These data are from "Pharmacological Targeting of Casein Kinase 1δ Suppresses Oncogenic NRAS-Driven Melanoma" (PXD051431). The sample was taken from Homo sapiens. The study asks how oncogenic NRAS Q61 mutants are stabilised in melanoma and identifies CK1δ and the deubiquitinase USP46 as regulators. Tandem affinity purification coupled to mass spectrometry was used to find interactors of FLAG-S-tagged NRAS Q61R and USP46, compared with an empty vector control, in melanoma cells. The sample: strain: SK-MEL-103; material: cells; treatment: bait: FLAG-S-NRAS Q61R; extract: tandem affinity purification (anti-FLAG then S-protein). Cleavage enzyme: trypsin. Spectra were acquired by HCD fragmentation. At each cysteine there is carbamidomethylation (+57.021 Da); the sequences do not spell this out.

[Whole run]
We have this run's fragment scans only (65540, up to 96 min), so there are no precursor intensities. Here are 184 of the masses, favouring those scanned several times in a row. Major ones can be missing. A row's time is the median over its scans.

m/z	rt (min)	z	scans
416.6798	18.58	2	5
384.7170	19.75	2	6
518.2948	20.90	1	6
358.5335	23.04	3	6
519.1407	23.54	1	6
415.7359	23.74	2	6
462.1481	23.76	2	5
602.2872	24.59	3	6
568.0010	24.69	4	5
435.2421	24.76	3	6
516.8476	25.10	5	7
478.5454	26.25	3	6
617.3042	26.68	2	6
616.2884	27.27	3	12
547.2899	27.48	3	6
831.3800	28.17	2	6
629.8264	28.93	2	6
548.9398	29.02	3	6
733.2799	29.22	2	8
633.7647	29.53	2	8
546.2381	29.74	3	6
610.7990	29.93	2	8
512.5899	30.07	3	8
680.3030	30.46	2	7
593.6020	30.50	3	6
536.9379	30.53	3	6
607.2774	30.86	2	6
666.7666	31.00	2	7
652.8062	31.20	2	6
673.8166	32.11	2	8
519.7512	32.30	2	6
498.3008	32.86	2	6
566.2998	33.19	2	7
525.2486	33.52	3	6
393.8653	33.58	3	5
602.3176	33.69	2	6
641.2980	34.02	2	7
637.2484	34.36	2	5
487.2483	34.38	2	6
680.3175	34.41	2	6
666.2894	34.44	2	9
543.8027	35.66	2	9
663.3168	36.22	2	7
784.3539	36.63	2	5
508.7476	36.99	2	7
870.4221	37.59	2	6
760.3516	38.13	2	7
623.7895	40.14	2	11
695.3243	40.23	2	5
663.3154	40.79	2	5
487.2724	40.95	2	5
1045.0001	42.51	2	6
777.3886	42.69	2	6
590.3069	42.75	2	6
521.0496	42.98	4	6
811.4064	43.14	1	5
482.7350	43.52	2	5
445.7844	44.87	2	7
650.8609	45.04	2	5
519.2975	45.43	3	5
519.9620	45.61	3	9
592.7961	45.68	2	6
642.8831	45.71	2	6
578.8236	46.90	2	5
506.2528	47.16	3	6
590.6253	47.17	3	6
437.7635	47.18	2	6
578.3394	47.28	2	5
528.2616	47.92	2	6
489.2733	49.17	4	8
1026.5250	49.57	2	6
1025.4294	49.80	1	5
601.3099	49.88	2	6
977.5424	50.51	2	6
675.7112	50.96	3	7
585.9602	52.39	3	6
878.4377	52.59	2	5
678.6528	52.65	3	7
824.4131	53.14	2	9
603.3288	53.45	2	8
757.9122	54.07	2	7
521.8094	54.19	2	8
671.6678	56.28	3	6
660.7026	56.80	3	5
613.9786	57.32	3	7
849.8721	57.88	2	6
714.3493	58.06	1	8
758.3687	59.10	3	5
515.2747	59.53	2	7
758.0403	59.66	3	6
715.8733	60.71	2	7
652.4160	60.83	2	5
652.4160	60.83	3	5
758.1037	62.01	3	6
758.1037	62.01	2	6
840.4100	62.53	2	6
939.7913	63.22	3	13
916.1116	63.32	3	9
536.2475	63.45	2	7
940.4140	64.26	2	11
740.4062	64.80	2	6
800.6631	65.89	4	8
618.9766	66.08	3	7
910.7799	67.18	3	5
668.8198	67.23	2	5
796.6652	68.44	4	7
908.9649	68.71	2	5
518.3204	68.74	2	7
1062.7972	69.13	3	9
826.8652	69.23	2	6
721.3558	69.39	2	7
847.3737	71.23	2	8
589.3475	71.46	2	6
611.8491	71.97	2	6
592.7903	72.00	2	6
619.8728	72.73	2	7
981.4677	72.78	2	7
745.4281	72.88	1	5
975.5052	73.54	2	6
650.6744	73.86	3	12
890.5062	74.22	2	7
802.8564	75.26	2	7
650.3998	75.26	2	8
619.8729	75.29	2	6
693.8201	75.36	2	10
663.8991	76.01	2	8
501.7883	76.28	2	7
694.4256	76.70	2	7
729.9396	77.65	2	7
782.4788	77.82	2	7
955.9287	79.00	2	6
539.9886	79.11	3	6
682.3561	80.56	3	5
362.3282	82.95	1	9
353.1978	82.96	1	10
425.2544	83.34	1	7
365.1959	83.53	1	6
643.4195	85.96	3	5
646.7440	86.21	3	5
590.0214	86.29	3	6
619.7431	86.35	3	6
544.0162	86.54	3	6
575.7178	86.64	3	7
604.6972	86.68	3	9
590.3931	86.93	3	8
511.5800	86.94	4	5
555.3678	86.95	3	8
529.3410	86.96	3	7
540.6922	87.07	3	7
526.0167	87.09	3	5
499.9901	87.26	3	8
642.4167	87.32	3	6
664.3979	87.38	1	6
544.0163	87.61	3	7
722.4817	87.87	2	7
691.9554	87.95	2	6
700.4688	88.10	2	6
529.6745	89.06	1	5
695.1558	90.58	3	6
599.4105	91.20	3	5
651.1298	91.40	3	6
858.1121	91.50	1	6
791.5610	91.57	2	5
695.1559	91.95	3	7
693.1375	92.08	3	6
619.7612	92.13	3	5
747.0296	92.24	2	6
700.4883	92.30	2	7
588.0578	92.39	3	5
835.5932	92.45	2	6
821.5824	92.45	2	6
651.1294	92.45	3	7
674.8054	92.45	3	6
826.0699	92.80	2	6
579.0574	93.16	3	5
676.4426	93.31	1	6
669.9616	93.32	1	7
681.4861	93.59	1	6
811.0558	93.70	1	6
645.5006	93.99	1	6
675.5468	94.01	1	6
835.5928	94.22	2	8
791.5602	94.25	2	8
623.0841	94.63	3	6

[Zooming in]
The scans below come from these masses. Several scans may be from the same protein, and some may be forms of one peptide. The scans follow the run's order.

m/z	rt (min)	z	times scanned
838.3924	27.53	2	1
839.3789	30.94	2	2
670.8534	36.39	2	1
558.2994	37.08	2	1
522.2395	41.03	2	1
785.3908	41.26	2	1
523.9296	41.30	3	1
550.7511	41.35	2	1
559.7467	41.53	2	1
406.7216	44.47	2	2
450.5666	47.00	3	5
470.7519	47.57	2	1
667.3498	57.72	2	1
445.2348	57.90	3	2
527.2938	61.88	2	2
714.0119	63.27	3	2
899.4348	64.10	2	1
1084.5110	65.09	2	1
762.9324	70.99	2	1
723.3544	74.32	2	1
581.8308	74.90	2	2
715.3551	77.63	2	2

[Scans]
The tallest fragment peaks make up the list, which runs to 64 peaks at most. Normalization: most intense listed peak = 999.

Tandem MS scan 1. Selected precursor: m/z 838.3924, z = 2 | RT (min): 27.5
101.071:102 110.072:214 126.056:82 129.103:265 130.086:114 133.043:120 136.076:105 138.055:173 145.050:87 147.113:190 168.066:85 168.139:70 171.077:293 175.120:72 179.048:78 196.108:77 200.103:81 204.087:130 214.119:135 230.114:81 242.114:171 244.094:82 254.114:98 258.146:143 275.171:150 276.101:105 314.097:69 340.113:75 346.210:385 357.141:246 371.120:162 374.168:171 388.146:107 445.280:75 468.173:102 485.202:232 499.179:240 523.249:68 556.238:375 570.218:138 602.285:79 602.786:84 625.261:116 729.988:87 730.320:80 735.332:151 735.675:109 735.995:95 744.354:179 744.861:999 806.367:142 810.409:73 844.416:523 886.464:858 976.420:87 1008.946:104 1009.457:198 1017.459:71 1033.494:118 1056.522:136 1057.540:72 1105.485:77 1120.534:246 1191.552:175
Identified fragments: 147.11 y1; 275.17 y2; 346.21 y3; 445.28 y4; 886.46 y8; 1033.49 y9; 1120.53 y10; 242.11 b2; 357.14 b3; 485.20 b4; 556.24 b5; 129.10 y1-H2O; 130.09 y1-NH3; 258.15 y2-NH3; 340.11 b3-NH3; 468.17 b4-NH3; 625.26 b6-H2O; 214.12 a2; 101.07 imm. Q
Best hit: (+26.02)-NTDQASM(+15.99)PENTVAQK (confidence 0.85)

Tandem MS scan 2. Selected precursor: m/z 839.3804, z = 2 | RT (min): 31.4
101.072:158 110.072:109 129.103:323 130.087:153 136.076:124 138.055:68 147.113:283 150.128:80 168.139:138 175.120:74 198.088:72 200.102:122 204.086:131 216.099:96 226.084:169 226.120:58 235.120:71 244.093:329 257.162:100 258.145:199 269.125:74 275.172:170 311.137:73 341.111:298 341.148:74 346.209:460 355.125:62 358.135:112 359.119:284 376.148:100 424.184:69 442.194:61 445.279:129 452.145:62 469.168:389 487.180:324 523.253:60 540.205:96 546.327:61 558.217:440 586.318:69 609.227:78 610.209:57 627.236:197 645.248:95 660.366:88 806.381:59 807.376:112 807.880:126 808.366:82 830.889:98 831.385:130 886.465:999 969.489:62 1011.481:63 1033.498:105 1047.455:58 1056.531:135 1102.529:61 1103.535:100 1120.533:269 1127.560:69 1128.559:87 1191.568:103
Relative to scan 1, this peptide measures about 1.98 Da heavier. The peaks in common include scan 1's y1, y2, y3, y4, y8, y9 and y10. Shifted by that mass: scan 1's b2 to 244.09, b3 to 359.12, b4 to 487.18, b5 to 558.22.
Identified fragments: 147.11 y1; 275.17 y2; 346.21 y3; 445.28 y4; 546.33 y5; 660.37 y6; 886.47 y8; 1033.50 y9; 1120.53 y10; 1191.57 y11; 244.09 b2; 359.12 b3; 487.18 b4; 558.22 b5; 645.25 b6; 129.10 y1-H2O; 130.09 y1-NH3; 257.16 y2-H2O; 258.15 y2-NH3; 1056.53 y10-CH4SO; 1102.53 y10-H2O; 226.08 b2-H2O; 341.11 b3-H2O; 469.17 b4-H2O; 540.21 b5-H2O; 627.24 b6-H2O; 216.10 a2; 807.38 prec-CH4SO^2+; 200.10 internal QA; 341.15 internal PEN; 442.19 internal PENT; 101.07 imm. Q; 807.88 prec-CH4SO^2+ isotope
Best hit: (+27.99)-NTDQASM(+15.99)PENTVAQK (confidence 0.90)

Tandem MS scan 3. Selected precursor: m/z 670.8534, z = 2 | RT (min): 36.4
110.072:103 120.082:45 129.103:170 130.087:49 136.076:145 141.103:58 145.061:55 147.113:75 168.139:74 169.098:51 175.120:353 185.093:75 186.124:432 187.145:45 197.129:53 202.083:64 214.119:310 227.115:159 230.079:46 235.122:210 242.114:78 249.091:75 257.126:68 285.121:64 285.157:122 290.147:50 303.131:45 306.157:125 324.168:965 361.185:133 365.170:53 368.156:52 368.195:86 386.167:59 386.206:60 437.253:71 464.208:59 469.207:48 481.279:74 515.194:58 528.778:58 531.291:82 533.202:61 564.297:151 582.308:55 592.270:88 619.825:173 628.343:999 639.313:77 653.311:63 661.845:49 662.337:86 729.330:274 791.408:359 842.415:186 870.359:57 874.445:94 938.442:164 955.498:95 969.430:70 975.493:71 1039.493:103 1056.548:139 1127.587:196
Identified fragments: 175.12 y1; 290.15 y2; 464.21 y4; 592.27 y5; 729.33 y6; 365.17 y6^2+; 842.42 y7; 955.50 y8; 1056.55 y9; 528.78 y9^2+; 1127.59 y10; 564.30 y10^2+; 214.12 b2; 285.16 b3; 386.21 b4; 368.20 b4-H2O; 481.28 b5-H2O; 186.12 a2; 661.85 prec-H2O^2+; 662.34 prec-NH3^2+; 285.12 internal QSS-H2O; 303.13 internal QSS; 110.07 imm. H
Best hit: NVATLLHQSSDR (confidence 0.99)

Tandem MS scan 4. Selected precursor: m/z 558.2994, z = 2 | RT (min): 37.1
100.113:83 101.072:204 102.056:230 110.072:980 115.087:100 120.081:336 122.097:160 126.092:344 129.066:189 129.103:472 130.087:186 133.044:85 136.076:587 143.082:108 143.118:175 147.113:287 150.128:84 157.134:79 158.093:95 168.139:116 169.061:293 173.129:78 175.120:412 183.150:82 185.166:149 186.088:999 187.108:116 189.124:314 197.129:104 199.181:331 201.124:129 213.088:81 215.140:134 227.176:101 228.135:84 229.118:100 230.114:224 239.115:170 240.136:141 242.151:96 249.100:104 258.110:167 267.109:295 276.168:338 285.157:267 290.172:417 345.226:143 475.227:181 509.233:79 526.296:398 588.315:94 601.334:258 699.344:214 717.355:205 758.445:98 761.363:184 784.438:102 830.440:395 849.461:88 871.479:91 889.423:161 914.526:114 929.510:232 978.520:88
Identified fragments: 147.11 y1; 978.52 y8; 267.11 b2; 509.23 b4; 129.10 y1-H2O; 130.09 y1-NH3; 914.53 y8-CH4SO; 249.10 b2-H2O; 239.12 a2; 526.30 prec-CH4SO^2+; 102.06 imm. E; 110.07 imm. H
Best hit: HEEILSM(+15.99)LK (confidence 0.50)

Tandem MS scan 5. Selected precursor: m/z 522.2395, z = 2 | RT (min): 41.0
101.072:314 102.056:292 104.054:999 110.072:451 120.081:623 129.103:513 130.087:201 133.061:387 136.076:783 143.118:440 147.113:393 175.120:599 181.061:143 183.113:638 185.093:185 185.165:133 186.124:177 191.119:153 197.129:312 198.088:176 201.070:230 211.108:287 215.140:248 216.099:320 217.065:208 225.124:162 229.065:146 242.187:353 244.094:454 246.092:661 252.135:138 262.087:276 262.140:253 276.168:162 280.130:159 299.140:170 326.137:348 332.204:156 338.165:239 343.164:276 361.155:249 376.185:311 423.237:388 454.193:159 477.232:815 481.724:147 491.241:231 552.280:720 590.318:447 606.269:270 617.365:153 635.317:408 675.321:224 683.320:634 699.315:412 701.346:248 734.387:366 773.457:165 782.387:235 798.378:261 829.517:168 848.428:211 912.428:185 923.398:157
Identified fragments: 175.12 y1; 276.17 y2; 423.24 y3; 552.28 y4; 699.32 y5; 798.38 y6; 912.43 y7; 246.09 b2; 635.32 y5-CH4SO; 734.39 y6-CH4SO; 848.43 y7-CH4SO; 229.07 b2-NH3; 361.16 internal NVM(+15.99); 102.06 imm. E; 104.05 imm. M; 120.08 imm. F
Best hit: MNVM(+15.99)EFTR (confidence 0.90) / M(+15.99)NVMEFTR (confidence 0.10)

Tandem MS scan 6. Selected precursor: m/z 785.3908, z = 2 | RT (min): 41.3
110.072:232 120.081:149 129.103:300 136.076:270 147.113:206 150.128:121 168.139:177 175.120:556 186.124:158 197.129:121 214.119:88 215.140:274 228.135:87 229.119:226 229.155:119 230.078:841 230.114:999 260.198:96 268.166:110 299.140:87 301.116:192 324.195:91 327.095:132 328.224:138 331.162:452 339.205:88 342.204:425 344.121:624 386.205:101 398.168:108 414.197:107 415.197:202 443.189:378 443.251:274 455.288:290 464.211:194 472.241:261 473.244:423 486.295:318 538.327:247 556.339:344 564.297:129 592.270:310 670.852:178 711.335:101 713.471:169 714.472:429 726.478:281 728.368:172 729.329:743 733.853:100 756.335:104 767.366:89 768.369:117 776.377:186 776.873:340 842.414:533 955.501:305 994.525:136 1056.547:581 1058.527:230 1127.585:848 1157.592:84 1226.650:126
Compared with scan 3, the neutral mass is about 229.07 Da heavier. Shared peaks include that scan's y4, y5, y6, y7, y8, y9, y10 and y10^2+. Shifted by that mass: that scan's b2 to 443.19 (b4 here).
Identified fragments: 175.12 y1; 464.21 y4; 592.27 y5; 729.33 y6; 842.41 y7; 955.50 y8; 1056.55 y9; 1127.59 y10; 564.30 y10^2+; 1226.65 y11; 670.85 y12^2+; 230.08 b2; 344.12 b3; 443.19 b4; 327.10 b3-NH3; 711.34 b7-NH3; 415.20 a4; 776.38 prec-H2O^2+; 776.87 prec-NH3^2+; 186.12 internal NV-CO; 197.13 internal TL-H2O; 214.12 internal NV; 215.14 internal TL; 328.22 internal TLL; 386.21 internal NVAT; 110.07 imm. H
Best hit: NDNVATLLHQSSDR (confidence 0.99)

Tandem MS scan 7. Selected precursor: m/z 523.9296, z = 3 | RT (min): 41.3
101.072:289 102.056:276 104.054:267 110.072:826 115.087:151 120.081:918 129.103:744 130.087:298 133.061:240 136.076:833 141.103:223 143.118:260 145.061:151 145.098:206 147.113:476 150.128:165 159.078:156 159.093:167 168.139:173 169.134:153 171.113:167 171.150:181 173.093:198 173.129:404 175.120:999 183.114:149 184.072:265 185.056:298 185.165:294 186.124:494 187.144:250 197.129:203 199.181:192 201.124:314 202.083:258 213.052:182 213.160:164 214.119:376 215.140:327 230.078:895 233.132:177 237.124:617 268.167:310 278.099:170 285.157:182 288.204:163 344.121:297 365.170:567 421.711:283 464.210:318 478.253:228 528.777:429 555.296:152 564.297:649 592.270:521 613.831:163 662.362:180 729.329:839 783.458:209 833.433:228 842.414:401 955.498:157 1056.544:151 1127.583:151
The same neutral mass as scan 6, at another charge and at about the same time. Recurring here: scan 6's y4, y5, y6, y7, y8, y9, y10 and y10^2+.
Identified fragments: 175.12 y1; 464.21 y4; 592.27 y5; 729.33 y6; 365.17 y6^2+; 842.41 y7; 421.71 y7^2+; 955.50 y8; 478.25 y8^2+; 1056.54 y9; 528.78 y9^2+; 1127.58 y10; 564.30 y10^2+; 613.83 y11^2+; 230.08 b2; 344.12 b3; 555.30 y10-H2O^2+; 213.05 b2-NH3; 202.08 a2; 143.12 internal VA-CO; 145.10 internal AT-CO; 171.11 internal VA; 173.09 internal AT; 186.12 internal NV-CO; 187.14 internal TL-CO; 197.13 internal TL-H2O; 214.12 internal NV; 215.14 internal TL; 285.16 internal NVA; 101.07 imm. Q; 110.07 imm. H
Best hit: NDNVATLLHQSSDR (confidence 0.99)

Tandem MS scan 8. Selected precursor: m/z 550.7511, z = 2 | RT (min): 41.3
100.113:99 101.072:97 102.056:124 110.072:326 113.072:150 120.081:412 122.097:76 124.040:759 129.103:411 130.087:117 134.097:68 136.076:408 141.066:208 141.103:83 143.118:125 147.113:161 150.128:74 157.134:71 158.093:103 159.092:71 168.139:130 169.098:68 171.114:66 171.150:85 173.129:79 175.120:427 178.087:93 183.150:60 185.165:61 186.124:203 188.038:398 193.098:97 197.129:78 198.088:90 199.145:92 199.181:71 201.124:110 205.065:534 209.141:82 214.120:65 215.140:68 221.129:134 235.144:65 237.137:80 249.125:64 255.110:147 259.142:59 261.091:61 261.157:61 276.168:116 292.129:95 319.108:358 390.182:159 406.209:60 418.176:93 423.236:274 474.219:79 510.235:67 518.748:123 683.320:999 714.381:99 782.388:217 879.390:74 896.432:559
Against scan 5, this peptide measures about 57.02 Da heavier. Recurring here: scan 5's y1, y2 and y3.
Identified fragments: 175.12 y1; 276.17 y2; 423.24 y3; 683.32 y5; 782.39 y6; 896.43 y7; 205.07 b2; 319.11 b3; 418.18 b4; 158.09 y1-NH3; 259.14 y2-NH3; 406.21 y3-NH3; 141.07 b2-CH4SO; 255.11 b3-CH4SO; 390.18 a4; 518.75 prec-CH4SO^2+; 102.06 imm. E; 120.08 imm. F
Best hit: GM(+15.99)NVMEFTR (confidence 0.99)

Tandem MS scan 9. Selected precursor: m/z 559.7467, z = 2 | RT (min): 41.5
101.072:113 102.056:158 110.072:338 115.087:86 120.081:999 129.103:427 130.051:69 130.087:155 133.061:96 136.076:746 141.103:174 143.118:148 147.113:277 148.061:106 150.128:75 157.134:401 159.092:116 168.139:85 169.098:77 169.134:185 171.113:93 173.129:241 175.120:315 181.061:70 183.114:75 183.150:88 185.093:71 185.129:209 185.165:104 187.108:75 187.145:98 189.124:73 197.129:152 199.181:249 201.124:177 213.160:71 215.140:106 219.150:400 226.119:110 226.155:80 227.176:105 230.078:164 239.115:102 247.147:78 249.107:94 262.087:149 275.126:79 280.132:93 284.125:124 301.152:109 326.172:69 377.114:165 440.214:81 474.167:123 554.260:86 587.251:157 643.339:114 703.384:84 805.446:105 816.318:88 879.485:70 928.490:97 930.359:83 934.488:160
Identified fragments: 189.12 y2; 262.09 b2; 377.11 b3; 474.17 b4; 587.25 b5; 816.32 b7; 930.36 b8; 171.11 y2-H2O
Best hit: NM(+15.99)DPLNDNVA (confidence 0.80)

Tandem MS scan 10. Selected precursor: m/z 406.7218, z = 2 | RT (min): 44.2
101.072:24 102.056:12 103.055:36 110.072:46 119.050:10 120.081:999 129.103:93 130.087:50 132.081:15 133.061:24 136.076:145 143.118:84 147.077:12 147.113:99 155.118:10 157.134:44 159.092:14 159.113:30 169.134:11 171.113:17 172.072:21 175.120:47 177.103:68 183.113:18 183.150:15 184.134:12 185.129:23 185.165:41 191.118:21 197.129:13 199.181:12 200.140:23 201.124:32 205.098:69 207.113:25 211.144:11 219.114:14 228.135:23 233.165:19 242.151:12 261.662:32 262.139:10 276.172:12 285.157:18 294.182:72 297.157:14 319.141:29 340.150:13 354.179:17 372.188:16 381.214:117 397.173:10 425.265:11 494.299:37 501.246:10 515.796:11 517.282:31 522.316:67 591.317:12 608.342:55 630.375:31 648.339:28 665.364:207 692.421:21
Identified fragments: 147.11 y1; 294.18 y2; 381.21 y3; 494.30 y4; 608.34 y5; 665.36 y6; 205.10 b2; 319.14 b3; 129.10 y1-H2O; 130.09 y1-NH3; 276.17 y2-H2O; 591.32 y5-NH3; 648.34 y6-NH3; 501.25 b5-H2O; 177.10 a2; 172.07 internal GN; 183.11 internal IS-H2O; 200.14 internal NI-CO; 201.12 internal IS; 228.14 internal NI; 285.16 internal GNI; 372.19 internal GNIS; 120.08 imm. F
Best hit: FGNISFK (confidence 0.99)

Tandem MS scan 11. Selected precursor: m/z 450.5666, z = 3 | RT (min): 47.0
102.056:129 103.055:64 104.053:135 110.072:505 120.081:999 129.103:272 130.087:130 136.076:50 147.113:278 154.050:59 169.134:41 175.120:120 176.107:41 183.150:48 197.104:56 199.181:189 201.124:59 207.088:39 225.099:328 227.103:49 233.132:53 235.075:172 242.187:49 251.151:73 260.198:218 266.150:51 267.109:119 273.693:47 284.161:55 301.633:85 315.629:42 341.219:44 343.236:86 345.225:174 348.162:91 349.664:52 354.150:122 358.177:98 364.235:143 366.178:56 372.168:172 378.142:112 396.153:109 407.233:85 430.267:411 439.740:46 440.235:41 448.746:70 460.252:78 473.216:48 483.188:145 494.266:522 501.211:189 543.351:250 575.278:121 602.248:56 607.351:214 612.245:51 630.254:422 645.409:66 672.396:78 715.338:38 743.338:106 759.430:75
Identified fragments: 147.11 y1; 260.20 y2; 407.23 y3; 494.27 y4; 607.35 y5; 372.17 b3; 501.21 b4; 630.25 b5; 315.63 b5^2+; 743.34 b6; 129.10 y1-H2O; 130.09 y1-NH3; 242.19 y2-H2O; 343.24 y3-CH4SO; 430.27 y4-CH4SO; 543.35 y5-CH4SO; 612.25 b5-H2O; 473.22 a4; 197.10 internal SH-CO; 201.12 internal LS; 207.09 internal SH-H2O; 225.10 internal SH; 235.08 internal SM(+15.99); 267.11 internal HE; 348.16 internal LSM(+15.99); 378.14 internal HEE-H2O; 396.15 internal HEE; 483.19 internal SHEE; 102.06 imm. E; 104.05 imm. M; 110.07 imm. H; 120.08 imm. F
Best hit: FSHEEILSM(+15.99)LK (confidence 0.99)

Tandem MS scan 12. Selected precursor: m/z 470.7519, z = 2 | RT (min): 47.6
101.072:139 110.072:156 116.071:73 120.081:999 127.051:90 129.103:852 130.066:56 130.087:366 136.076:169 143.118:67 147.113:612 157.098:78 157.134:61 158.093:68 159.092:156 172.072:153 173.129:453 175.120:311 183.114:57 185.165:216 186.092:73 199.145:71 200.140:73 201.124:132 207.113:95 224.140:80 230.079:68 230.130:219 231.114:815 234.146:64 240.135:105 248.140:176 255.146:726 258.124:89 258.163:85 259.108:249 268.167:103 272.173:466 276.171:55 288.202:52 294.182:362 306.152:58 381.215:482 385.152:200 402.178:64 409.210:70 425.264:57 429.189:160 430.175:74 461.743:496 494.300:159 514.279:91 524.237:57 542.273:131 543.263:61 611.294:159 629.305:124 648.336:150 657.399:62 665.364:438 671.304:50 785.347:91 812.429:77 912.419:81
Compared with scan 10, the neutral mass is about 128.06 Da heavier. Shared peaks include scan 10's y1, y2, y3, y4 and y6.
Identified fragments: 147.11 y1; 294.18 y2; 381.22 y3; 494.30 y4; 665.36 y6; 812.43 y7; 129.10 y1-H2O; 130.09 y1-NH3; 276.17 y2-H2O; 648.34 y6-NH3; 258.12 b2-H2O; 259.11 b2-NH3; 429.19 b4-H2O; 430.18 b4-NH3; 542.27 b5-H2O; 543.26 b5-NH3; 629.31 b6-H2O; 101.07 a1; 248.14 a2; 461.74 prec-H2O^2+; 172.07 internal GN; 173.13 internal IS-CO; 183.11 internal IS-H2O; 201.12 internal IS; 120.08 imm. F
Best hit: QFGNISFK (confidence 0.99)

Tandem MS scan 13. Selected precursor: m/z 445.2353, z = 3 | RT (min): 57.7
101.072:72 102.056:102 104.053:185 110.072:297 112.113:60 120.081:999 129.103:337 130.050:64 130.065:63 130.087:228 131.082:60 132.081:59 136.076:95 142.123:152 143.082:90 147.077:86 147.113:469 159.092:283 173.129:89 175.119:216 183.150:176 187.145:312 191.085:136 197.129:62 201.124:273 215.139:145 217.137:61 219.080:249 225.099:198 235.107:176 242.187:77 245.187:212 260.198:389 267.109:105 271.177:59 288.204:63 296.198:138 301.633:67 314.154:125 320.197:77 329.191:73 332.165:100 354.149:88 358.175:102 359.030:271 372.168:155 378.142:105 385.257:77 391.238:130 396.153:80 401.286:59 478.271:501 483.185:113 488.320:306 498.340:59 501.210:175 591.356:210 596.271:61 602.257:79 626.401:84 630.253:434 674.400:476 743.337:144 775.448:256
Against scan 11, the neutral mass is about 15.99 Da lighter. The peaks in common include that scan's b3, b4, b5, b6, y1 and y2. Moved by the same mass: scan 11's y3 to 391.24, y4 to 478.27, y5 to 591.36.
Identified fragments: 147.11 y1; 260.20 y2; 391.24 y3; 478.27 y4; 591.36 y5; 235.11 b2; 372.17 b3; 501.21 b4; 630.25 b5; 743.34 b6; 129.10 y1-H2O; 130.09 y1-NH3; 242.19 y2-H2O; 602.26 a5; 314.15 internal LSM-H2O; 332.17 internal LSM; 378.14 internal HEE-H2O; 396.15 internal HEE; 483.19 internal SHEE; 102.06 imm. E; 104.05 imm. M; 110.07 imm. H; 120.08 imm. F
Best hit: FSHEEILSMLK (confidence 0.99)

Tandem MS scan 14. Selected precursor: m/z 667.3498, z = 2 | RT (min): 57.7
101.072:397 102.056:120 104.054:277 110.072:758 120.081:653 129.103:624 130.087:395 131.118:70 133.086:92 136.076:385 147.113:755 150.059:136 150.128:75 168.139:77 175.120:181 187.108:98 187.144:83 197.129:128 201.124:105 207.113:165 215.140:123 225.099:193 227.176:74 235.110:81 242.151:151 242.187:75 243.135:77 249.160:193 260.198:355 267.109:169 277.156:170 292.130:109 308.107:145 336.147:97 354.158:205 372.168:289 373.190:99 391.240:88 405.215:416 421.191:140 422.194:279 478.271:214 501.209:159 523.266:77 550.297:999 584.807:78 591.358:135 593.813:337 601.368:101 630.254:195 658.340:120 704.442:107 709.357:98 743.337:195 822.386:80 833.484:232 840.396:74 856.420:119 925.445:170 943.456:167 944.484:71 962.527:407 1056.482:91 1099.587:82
The same neutral mass as scan 13, in a different charge state and at about the same time. The peaks in common include scan 13's b4, b5, b6, y1, y2, y3, y4 and y5.
Identified fragments: 147.11 y1; 260.20 y2; 391.24 y3; 478.27 y4; 591.36 y5; 704.44 y6; 833.48 y7; 962.53 y8; 1099.59 y9; 550.30 y9^2+; 593.81 y10^2+; 235.11 b2; 372.17 b3; 501.21 b4; 630.25 b5; 743.34 b6; 856.42 b7; 943.46 b8; 129.10 y1-H2O; 130.09 y1-NH3; 242.19 y2-H2O; 584.81 y10-H2O^2+; 354.16 b3-H2O; 925.45 b8-H2O; 1056.48 b9-H2O; 207.11 a2; 658.34 prec-H2O^2+; 201.12 internal LS; 215.14 internal EI-CO; 225.10 internal SH; 227.18 internal IL; 243.14 internal EI; 267.11 internal HE; 102.06 imm. E; 104.05 imm. M; 110.07 imm. H; 120.08 imm. F
Best hit: FSHEEILSMLK (confidence 0.99)

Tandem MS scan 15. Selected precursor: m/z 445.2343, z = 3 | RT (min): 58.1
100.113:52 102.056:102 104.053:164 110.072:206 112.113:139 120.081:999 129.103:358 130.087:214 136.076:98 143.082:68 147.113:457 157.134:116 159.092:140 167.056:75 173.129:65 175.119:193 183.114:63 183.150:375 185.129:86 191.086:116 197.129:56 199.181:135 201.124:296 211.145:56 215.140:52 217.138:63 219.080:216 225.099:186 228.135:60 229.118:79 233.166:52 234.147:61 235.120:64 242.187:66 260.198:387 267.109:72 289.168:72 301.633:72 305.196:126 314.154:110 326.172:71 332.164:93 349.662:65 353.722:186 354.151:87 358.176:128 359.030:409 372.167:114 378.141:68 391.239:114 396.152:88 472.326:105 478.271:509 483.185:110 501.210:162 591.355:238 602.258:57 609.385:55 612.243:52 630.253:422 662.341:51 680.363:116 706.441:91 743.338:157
Same precursor as scan 13 and at about the same time. The peaks in common include that scan's b4, b5, b6, y1, y2, y3, y4 and y5.
Identified fragments: 147.11 y1; 260.20 y2; 391.24 y3; 478.27 y4; 591.36 y5; 372.17 b3; 501.21 b4; 630.25 b5; 743.34 b6; 129.10 y1-H2O; 130.09 y1-NH3; 242.19 y2-H2O; 612.24 b5-H2O; 602.26 a5; 173.13 internal LS-CO; 183.11 internal LS-H2O; 191.09 internal SM-CO; 201.12 internal LS; 219.08 internal SM; 225.10 internal SH; 267.11 internal HE; 314.15 internal LSM-H2O; 332.16 internal LSM; 378.14 internal HEE-H2O; 396.15 internal HEE; 483.19 internal SHEE; 102.06 imm. E; 104.05 imm. M; 110.07 imm. H; 120.08 imm. F
Best hit: FSHEEILSMLK (confidence 0.99)

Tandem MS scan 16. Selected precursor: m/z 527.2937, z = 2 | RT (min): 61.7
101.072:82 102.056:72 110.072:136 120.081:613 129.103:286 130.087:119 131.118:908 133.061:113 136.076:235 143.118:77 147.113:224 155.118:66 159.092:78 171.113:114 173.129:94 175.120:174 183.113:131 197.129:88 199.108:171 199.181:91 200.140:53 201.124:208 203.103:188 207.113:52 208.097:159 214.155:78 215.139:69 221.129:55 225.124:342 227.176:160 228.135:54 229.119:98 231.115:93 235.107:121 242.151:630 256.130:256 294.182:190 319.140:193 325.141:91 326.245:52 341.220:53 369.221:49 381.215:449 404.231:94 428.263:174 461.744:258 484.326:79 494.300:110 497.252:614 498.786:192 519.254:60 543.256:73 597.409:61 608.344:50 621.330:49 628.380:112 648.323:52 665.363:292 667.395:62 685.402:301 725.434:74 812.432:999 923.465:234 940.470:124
Compared with scan 12, this peptide measures about 113.08 Da heavier. Shared peaks include that scan's y1, y2, y3, y4, y6 and y7.
Identified fragments: 147.11 y1; 294.18 y2; 381.22 y3; 494.30 y4; 608.34 y5; 665.36 y6; 812.43 y7; 242.15 b2; 129.10 y1-H2O; 130.09 y1-NH3; 923.47 y8-NH3; 461.74 y8-H2O^2+; 225.12 b2-NH3; 543.26 b5-NH3; 214.16 a2; 173.13 internal IS-CO; 183.11 internal IS-H2O; 200.14 internal NI-CO; 201.12 internal IS; 207.11 internal SF-CO; 228.14 internal NI; 235.11 internal SF; 319.14 internal FGN; 101.07 imm. Q; 120.08 imm. F
Best hit: LQFGNISFK (confidence 0.99)

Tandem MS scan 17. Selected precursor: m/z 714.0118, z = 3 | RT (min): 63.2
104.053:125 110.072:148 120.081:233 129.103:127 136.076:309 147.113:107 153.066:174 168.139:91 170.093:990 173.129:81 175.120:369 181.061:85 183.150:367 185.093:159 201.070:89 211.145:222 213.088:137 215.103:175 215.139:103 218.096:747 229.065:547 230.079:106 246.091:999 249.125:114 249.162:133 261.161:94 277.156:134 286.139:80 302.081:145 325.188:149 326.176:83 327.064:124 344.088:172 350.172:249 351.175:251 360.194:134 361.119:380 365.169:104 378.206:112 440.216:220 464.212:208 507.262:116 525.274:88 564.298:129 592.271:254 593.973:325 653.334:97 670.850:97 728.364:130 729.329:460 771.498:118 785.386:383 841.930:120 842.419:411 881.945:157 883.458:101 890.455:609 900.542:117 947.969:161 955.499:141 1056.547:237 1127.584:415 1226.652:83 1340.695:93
Compared with scan 6, this peptide measures about 570.25 Da heavier. Recurring here: that scan's y6, y7, y8, y9, y10, y10^2+, y11 and y12^2+.
Identified fragments: 175.12 y1; 464.21 y4; 592.27 y5; 729.33 y6; 365.17 y6^2+; 842.42 y7; 955.50 y8; 1056.55 y9; 1127.58 y10; 564.30 y10^2+; 1226.65 y11; 1340.70 y12; 670.85 y12^2+; 728.36 y13^2+; 785.39 y14^2+; 841.93 y15^2+; 890.46 y16^2+; 593.97 y16^3+; 947.97 y17^2+; 246.09 b2; 361.12 b3; 881.95 y16-NH3^2+; 229.07 b2-NH3; 344.09 b3-NH3; 218.10 a2; 183.15 internal PL-CO; 185.09 internal DP-CO; 211.15 internal PL; 213.09 internal DP; 215.14 internal TL; 230.08 internal ND; 325.19 internal PLN; 440.22 internal DPLN; 104.05 imm. M; 110.07 imm. H
Best hit: NMDPLNDNVATLLHQSSDR (confidence 0.99)

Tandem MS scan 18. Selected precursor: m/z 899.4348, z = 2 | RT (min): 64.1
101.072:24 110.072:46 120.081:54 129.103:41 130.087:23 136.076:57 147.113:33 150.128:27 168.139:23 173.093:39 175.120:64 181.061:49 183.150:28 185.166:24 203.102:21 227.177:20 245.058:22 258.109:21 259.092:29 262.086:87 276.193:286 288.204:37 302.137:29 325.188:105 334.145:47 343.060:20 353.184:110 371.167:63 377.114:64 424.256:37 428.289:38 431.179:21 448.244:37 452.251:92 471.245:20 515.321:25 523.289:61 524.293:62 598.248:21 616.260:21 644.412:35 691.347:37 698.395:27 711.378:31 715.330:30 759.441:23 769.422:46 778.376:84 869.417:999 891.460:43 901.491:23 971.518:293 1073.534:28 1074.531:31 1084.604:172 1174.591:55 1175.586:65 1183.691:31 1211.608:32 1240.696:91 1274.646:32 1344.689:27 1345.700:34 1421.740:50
Identified fragments: 371.17 y3; 698.40 y6; 769.42 y7; 1211.61 y11; 1421.74 y13; 711.38 y13^2+; 262.09 b2; 377.11 b3; 245.06 b2-NH3; 101.07 imm. Q; 110.07 imm. H
Best hit: NM(+15.99)DPLNDNVATLLHQS (confidence 0.75)

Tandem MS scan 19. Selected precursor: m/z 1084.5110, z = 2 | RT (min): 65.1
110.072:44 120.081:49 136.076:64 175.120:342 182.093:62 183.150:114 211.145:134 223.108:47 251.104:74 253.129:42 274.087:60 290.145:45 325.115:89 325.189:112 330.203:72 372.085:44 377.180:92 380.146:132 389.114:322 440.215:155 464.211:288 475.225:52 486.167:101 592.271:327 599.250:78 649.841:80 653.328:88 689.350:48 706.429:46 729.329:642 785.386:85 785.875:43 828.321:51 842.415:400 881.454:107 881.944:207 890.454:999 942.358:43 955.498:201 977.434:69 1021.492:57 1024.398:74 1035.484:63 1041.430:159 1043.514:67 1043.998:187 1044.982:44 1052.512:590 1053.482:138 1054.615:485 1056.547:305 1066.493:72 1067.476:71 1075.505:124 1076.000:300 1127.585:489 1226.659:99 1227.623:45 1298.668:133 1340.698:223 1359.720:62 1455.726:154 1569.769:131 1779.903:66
Compared with scan 17, the neutral mass is about 27.99 Da heavier. The peaks in common include that scan's y7, y8, y9, y10, y11, y12, y14^2+ and y16^2+. Moved by the same mass: scan 17's b2 to 274.09, b3 to 389.11.
Identified fragments: 175.12 y1; 290.15 y2; 377.18 y3; 464.21 y4; 592.27 y5; 729.33 y6; 842.42 y7; 955.50 y8; 1056.55 y9; 1127.59 y10; 1226.66 y11; 1340.70 y12; 1455.73 y13; 1569.77 y14; 785.39 y14^2+; 1779.90 y16; 890.45 y16^2+; 274.09 b2; 389.11 b3; 486.17 b4; 599.25 b5; 828.32 b7; 942.36 b8; 1041.43 b9; 881.45 y16-H2O^2+; 881.94 y16-NH3^2+; 372.09 b3-NH3; 1024.40 b9-NH3; 1075.51 prec-H2O^2+; 1076.00 prec-NH3^2+; 183.15 internal PL-CO; 211.15 internal PL; 325.19 internal PLN; 440.22 internal DPLN; 653.33 internal PLNDNV; 110.07 imm. H
Best hit: (+27.99)-NMDPLNDNVATLLHQSSDR (confidence 0.80)

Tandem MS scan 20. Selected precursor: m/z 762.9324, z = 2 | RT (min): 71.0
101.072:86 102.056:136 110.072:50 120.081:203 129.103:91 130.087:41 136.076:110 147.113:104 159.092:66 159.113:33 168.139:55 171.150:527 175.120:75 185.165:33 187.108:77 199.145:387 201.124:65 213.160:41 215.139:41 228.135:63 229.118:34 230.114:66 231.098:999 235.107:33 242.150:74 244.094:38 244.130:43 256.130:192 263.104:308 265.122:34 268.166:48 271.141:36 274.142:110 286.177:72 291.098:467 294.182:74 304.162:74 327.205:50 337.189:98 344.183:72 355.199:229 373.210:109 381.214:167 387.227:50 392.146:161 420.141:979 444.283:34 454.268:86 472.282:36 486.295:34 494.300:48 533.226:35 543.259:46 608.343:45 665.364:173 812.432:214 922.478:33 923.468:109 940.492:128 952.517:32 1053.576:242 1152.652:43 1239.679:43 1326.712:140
Relative to scan 16, the neutral mass is about 471.28 Da heavier. Shared peaks include scan 16's y1, y2, y3, y4, y5, y6 and y7.
Identified fragments: 147.11 y1; 294.18 y2; 381.21 y3; 494.30 y4; 608.34 y5; 665.36 y6; 812.43 y7; 940.49 y8; 1053.58 y9; 1152.65 y10; 1239.68 y11; 1326.71 y12; 199.15 b2; 286.18 b3; 373.21 b4; 472.28 b5; 129.10 y1-H2O; 130.09 y1-NH3; 922.48 y8-H2O; 923.47 y8-NH3; 268.17 b3-H2O; 355.20 b4-H2O; 454.27 b5-H2O; 171.15 a2; 444.28 a5; 256.13 internal VSS-H2O; 274.14 internal VSS; 387.23 internal SSVL; 101.07 imm. Q; 120.08 imm. F
Best hit: VVSSVLQFGNISFK (confidence 0.99)

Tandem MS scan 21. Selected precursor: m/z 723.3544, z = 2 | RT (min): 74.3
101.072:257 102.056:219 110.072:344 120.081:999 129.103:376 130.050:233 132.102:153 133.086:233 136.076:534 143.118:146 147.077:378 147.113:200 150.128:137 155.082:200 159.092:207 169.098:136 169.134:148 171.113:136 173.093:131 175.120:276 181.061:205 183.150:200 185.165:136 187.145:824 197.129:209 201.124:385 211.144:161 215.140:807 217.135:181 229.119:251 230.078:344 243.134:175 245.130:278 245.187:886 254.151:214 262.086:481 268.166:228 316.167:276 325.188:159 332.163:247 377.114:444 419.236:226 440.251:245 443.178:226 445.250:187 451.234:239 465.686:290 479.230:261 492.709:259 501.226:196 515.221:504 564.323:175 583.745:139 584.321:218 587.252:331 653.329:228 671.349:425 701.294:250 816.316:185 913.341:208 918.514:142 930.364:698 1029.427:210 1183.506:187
Identified fragments: 132.10 y1; 245.19 y2; 262.09 b2; 377.11 b3; 587.25 b5; 701.29 b6; 816.32 b7; 930.36 b8; 1029.43 b9; 913.34 b8-NH3; 1183.51 b11-H2O; 325.19 internal PLN; 653.33 internal PLNDNV
Best hit: NM(+15.99)DPLNDNVATLL (confidence 0.99)

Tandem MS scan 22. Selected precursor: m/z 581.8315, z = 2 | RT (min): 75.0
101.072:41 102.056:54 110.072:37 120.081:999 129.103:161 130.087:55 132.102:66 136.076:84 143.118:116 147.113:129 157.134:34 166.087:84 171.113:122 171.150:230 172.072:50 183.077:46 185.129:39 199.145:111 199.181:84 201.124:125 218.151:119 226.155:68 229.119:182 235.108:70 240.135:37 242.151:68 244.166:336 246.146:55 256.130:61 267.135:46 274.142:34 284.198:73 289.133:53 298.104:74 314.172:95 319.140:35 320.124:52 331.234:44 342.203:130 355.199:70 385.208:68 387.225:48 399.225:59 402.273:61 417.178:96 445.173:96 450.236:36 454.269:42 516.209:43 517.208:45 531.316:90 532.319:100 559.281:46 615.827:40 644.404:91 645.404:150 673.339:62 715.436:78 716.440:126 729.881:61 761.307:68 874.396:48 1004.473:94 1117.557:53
Compared with scan 20, the neutral mass is about 362.20 Da lighter. Recurring here: scan 20's b2. Moved by the same mass: that scan's y4 to 132.10 (y1 here), y5 to 246.15 (y2 here), y7 to 450.24 (y4 here).
Identified fragments: 132.10 y1; 246.15 y2; 450.24 y4; 199.15 b2; 229.12 y2-NH3; 355.20 b4-H2O; 454.27 b5-H2O; 171.15 a2; 256.13 internal VSS-H2O; 274.14 internal VSS; 319.14 internal FGN; 387.23 internal SSVL; 101.07 imm. Q; 120.08 imm. F
Best hit: VVSSVLQFGNI (confidence 0.65)

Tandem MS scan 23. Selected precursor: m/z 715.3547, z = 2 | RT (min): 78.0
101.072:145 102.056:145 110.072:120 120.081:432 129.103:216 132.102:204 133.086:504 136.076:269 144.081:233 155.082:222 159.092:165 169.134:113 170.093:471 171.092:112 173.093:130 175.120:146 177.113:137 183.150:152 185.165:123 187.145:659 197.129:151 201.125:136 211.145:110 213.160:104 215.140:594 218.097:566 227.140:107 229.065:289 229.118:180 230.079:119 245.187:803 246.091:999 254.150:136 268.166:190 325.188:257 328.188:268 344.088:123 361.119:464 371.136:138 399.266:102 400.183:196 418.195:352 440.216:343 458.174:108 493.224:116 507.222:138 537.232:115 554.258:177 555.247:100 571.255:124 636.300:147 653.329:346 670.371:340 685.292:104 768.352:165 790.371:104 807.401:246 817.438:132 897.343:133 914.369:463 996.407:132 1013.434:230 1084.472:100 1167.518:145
Relative to scan 21, the neutral mass is about 16.00 Da lighter. Shared peaks include that scan's y1 and y2. Moved by the same mass: that scan's b2 to 246.09, b3 to 361.12, b5 to 571.26, b6 to 685.29, b8 to 914.37.
Identified fragments: 132.10 y1; 245.19 y2; 246.09 b2; 361.12 b3; 458.17 b4; 571.26 b5; 685.29 b6; 914.37 b8; 1013.43 b9; 1084.47 b10; 399.27 y4-H2O; 229.07 b2-NH3; 344.09 b3-NH3; 897.34 b8-NH3; 996.41 b9-NH3; 1167.52 b11-H2O; 218.10 a2; 325.19 internal PLN; 400.18 internal DNVA; 440.22 internal DPLN; 554.26 internal PLNDN; 653.33 internal PLNDNV
Best hit: NMDPLNDNVATLL (confidence 0.99)

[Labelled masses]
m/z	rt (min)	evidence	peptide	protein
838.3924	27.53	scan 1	(+26.02)-NTDQASM(+15.99)PENTVAQK	MYH10
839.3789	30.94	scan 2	(+27.99)-NTDQASM(+15.99)PENTVAQK	MYH10
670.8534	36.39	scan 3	NVATLLHQSSDR	MYH10
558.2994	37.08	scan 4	HEEILSM(+15.99)LK (only a guess)	MYH10, if the peptide is right
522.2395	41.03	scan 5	MNVM(+15.99)EFTR (site uncertain)	MYH10
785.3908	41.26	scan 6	NDNVATLLHQSSDR	MYH10
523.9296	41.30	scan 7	NDNVATLLHQSSDR	MYH10
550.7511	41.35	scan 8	GM(+15.99)NVMEFTR	MYH10
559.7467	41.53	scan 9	NM(+15.99)DPLNDNVA (uncertain)	MYH10 (or a close relative), if the peptide is right
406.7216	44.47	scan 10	FGNISFK	MYH10
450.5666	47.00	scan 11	FSHEEILSM(+15.99)LK	MYH10
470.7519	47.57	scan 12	QFGNISFK	MYH10
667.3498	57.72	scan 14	FSHEEILSMLK	MYH10
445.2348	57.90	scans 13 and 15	FSHEEILSMLK	MYH10
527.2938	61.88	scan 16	LQFGNISFK	MYH10
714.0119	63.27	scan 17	NMDPLNDNVATLLHQSSDR	MYH10
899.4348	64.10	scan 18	NM(+15.99)DPLNDNVATLLHQS (uncertain)	MYH10, if the peptide is right
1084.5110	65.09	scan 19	(+27.99)-NMDPLNDNVATLLHQSSDR (uncertain)	MYH10, if the peptide is right
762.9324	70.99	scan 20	VVSSVLQFGNISFK	MYH10
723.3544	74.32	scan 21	NM(+15.99)DPLNDNVATLL	MYH10
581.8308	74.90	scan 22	VVSSVLQFGNI (uncertain)	MYH10, if the peptide is right
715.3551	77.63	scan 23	NMDPLNDNVATLL	MYH10

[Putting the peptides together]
- Scans 1, 2, 3, 5, 6, 7, 8, 10, 11, 12, 13, 14, 15, 16, 17, 20, 21 and 23: 12 peptides of Myosin-10 (MYH10, P35580). These scans cover residues 338-362, 366-380, 386-394 and 595-613 of its 1976 residues. Scans 4, 9, 18, 19 and 22 may belong here too.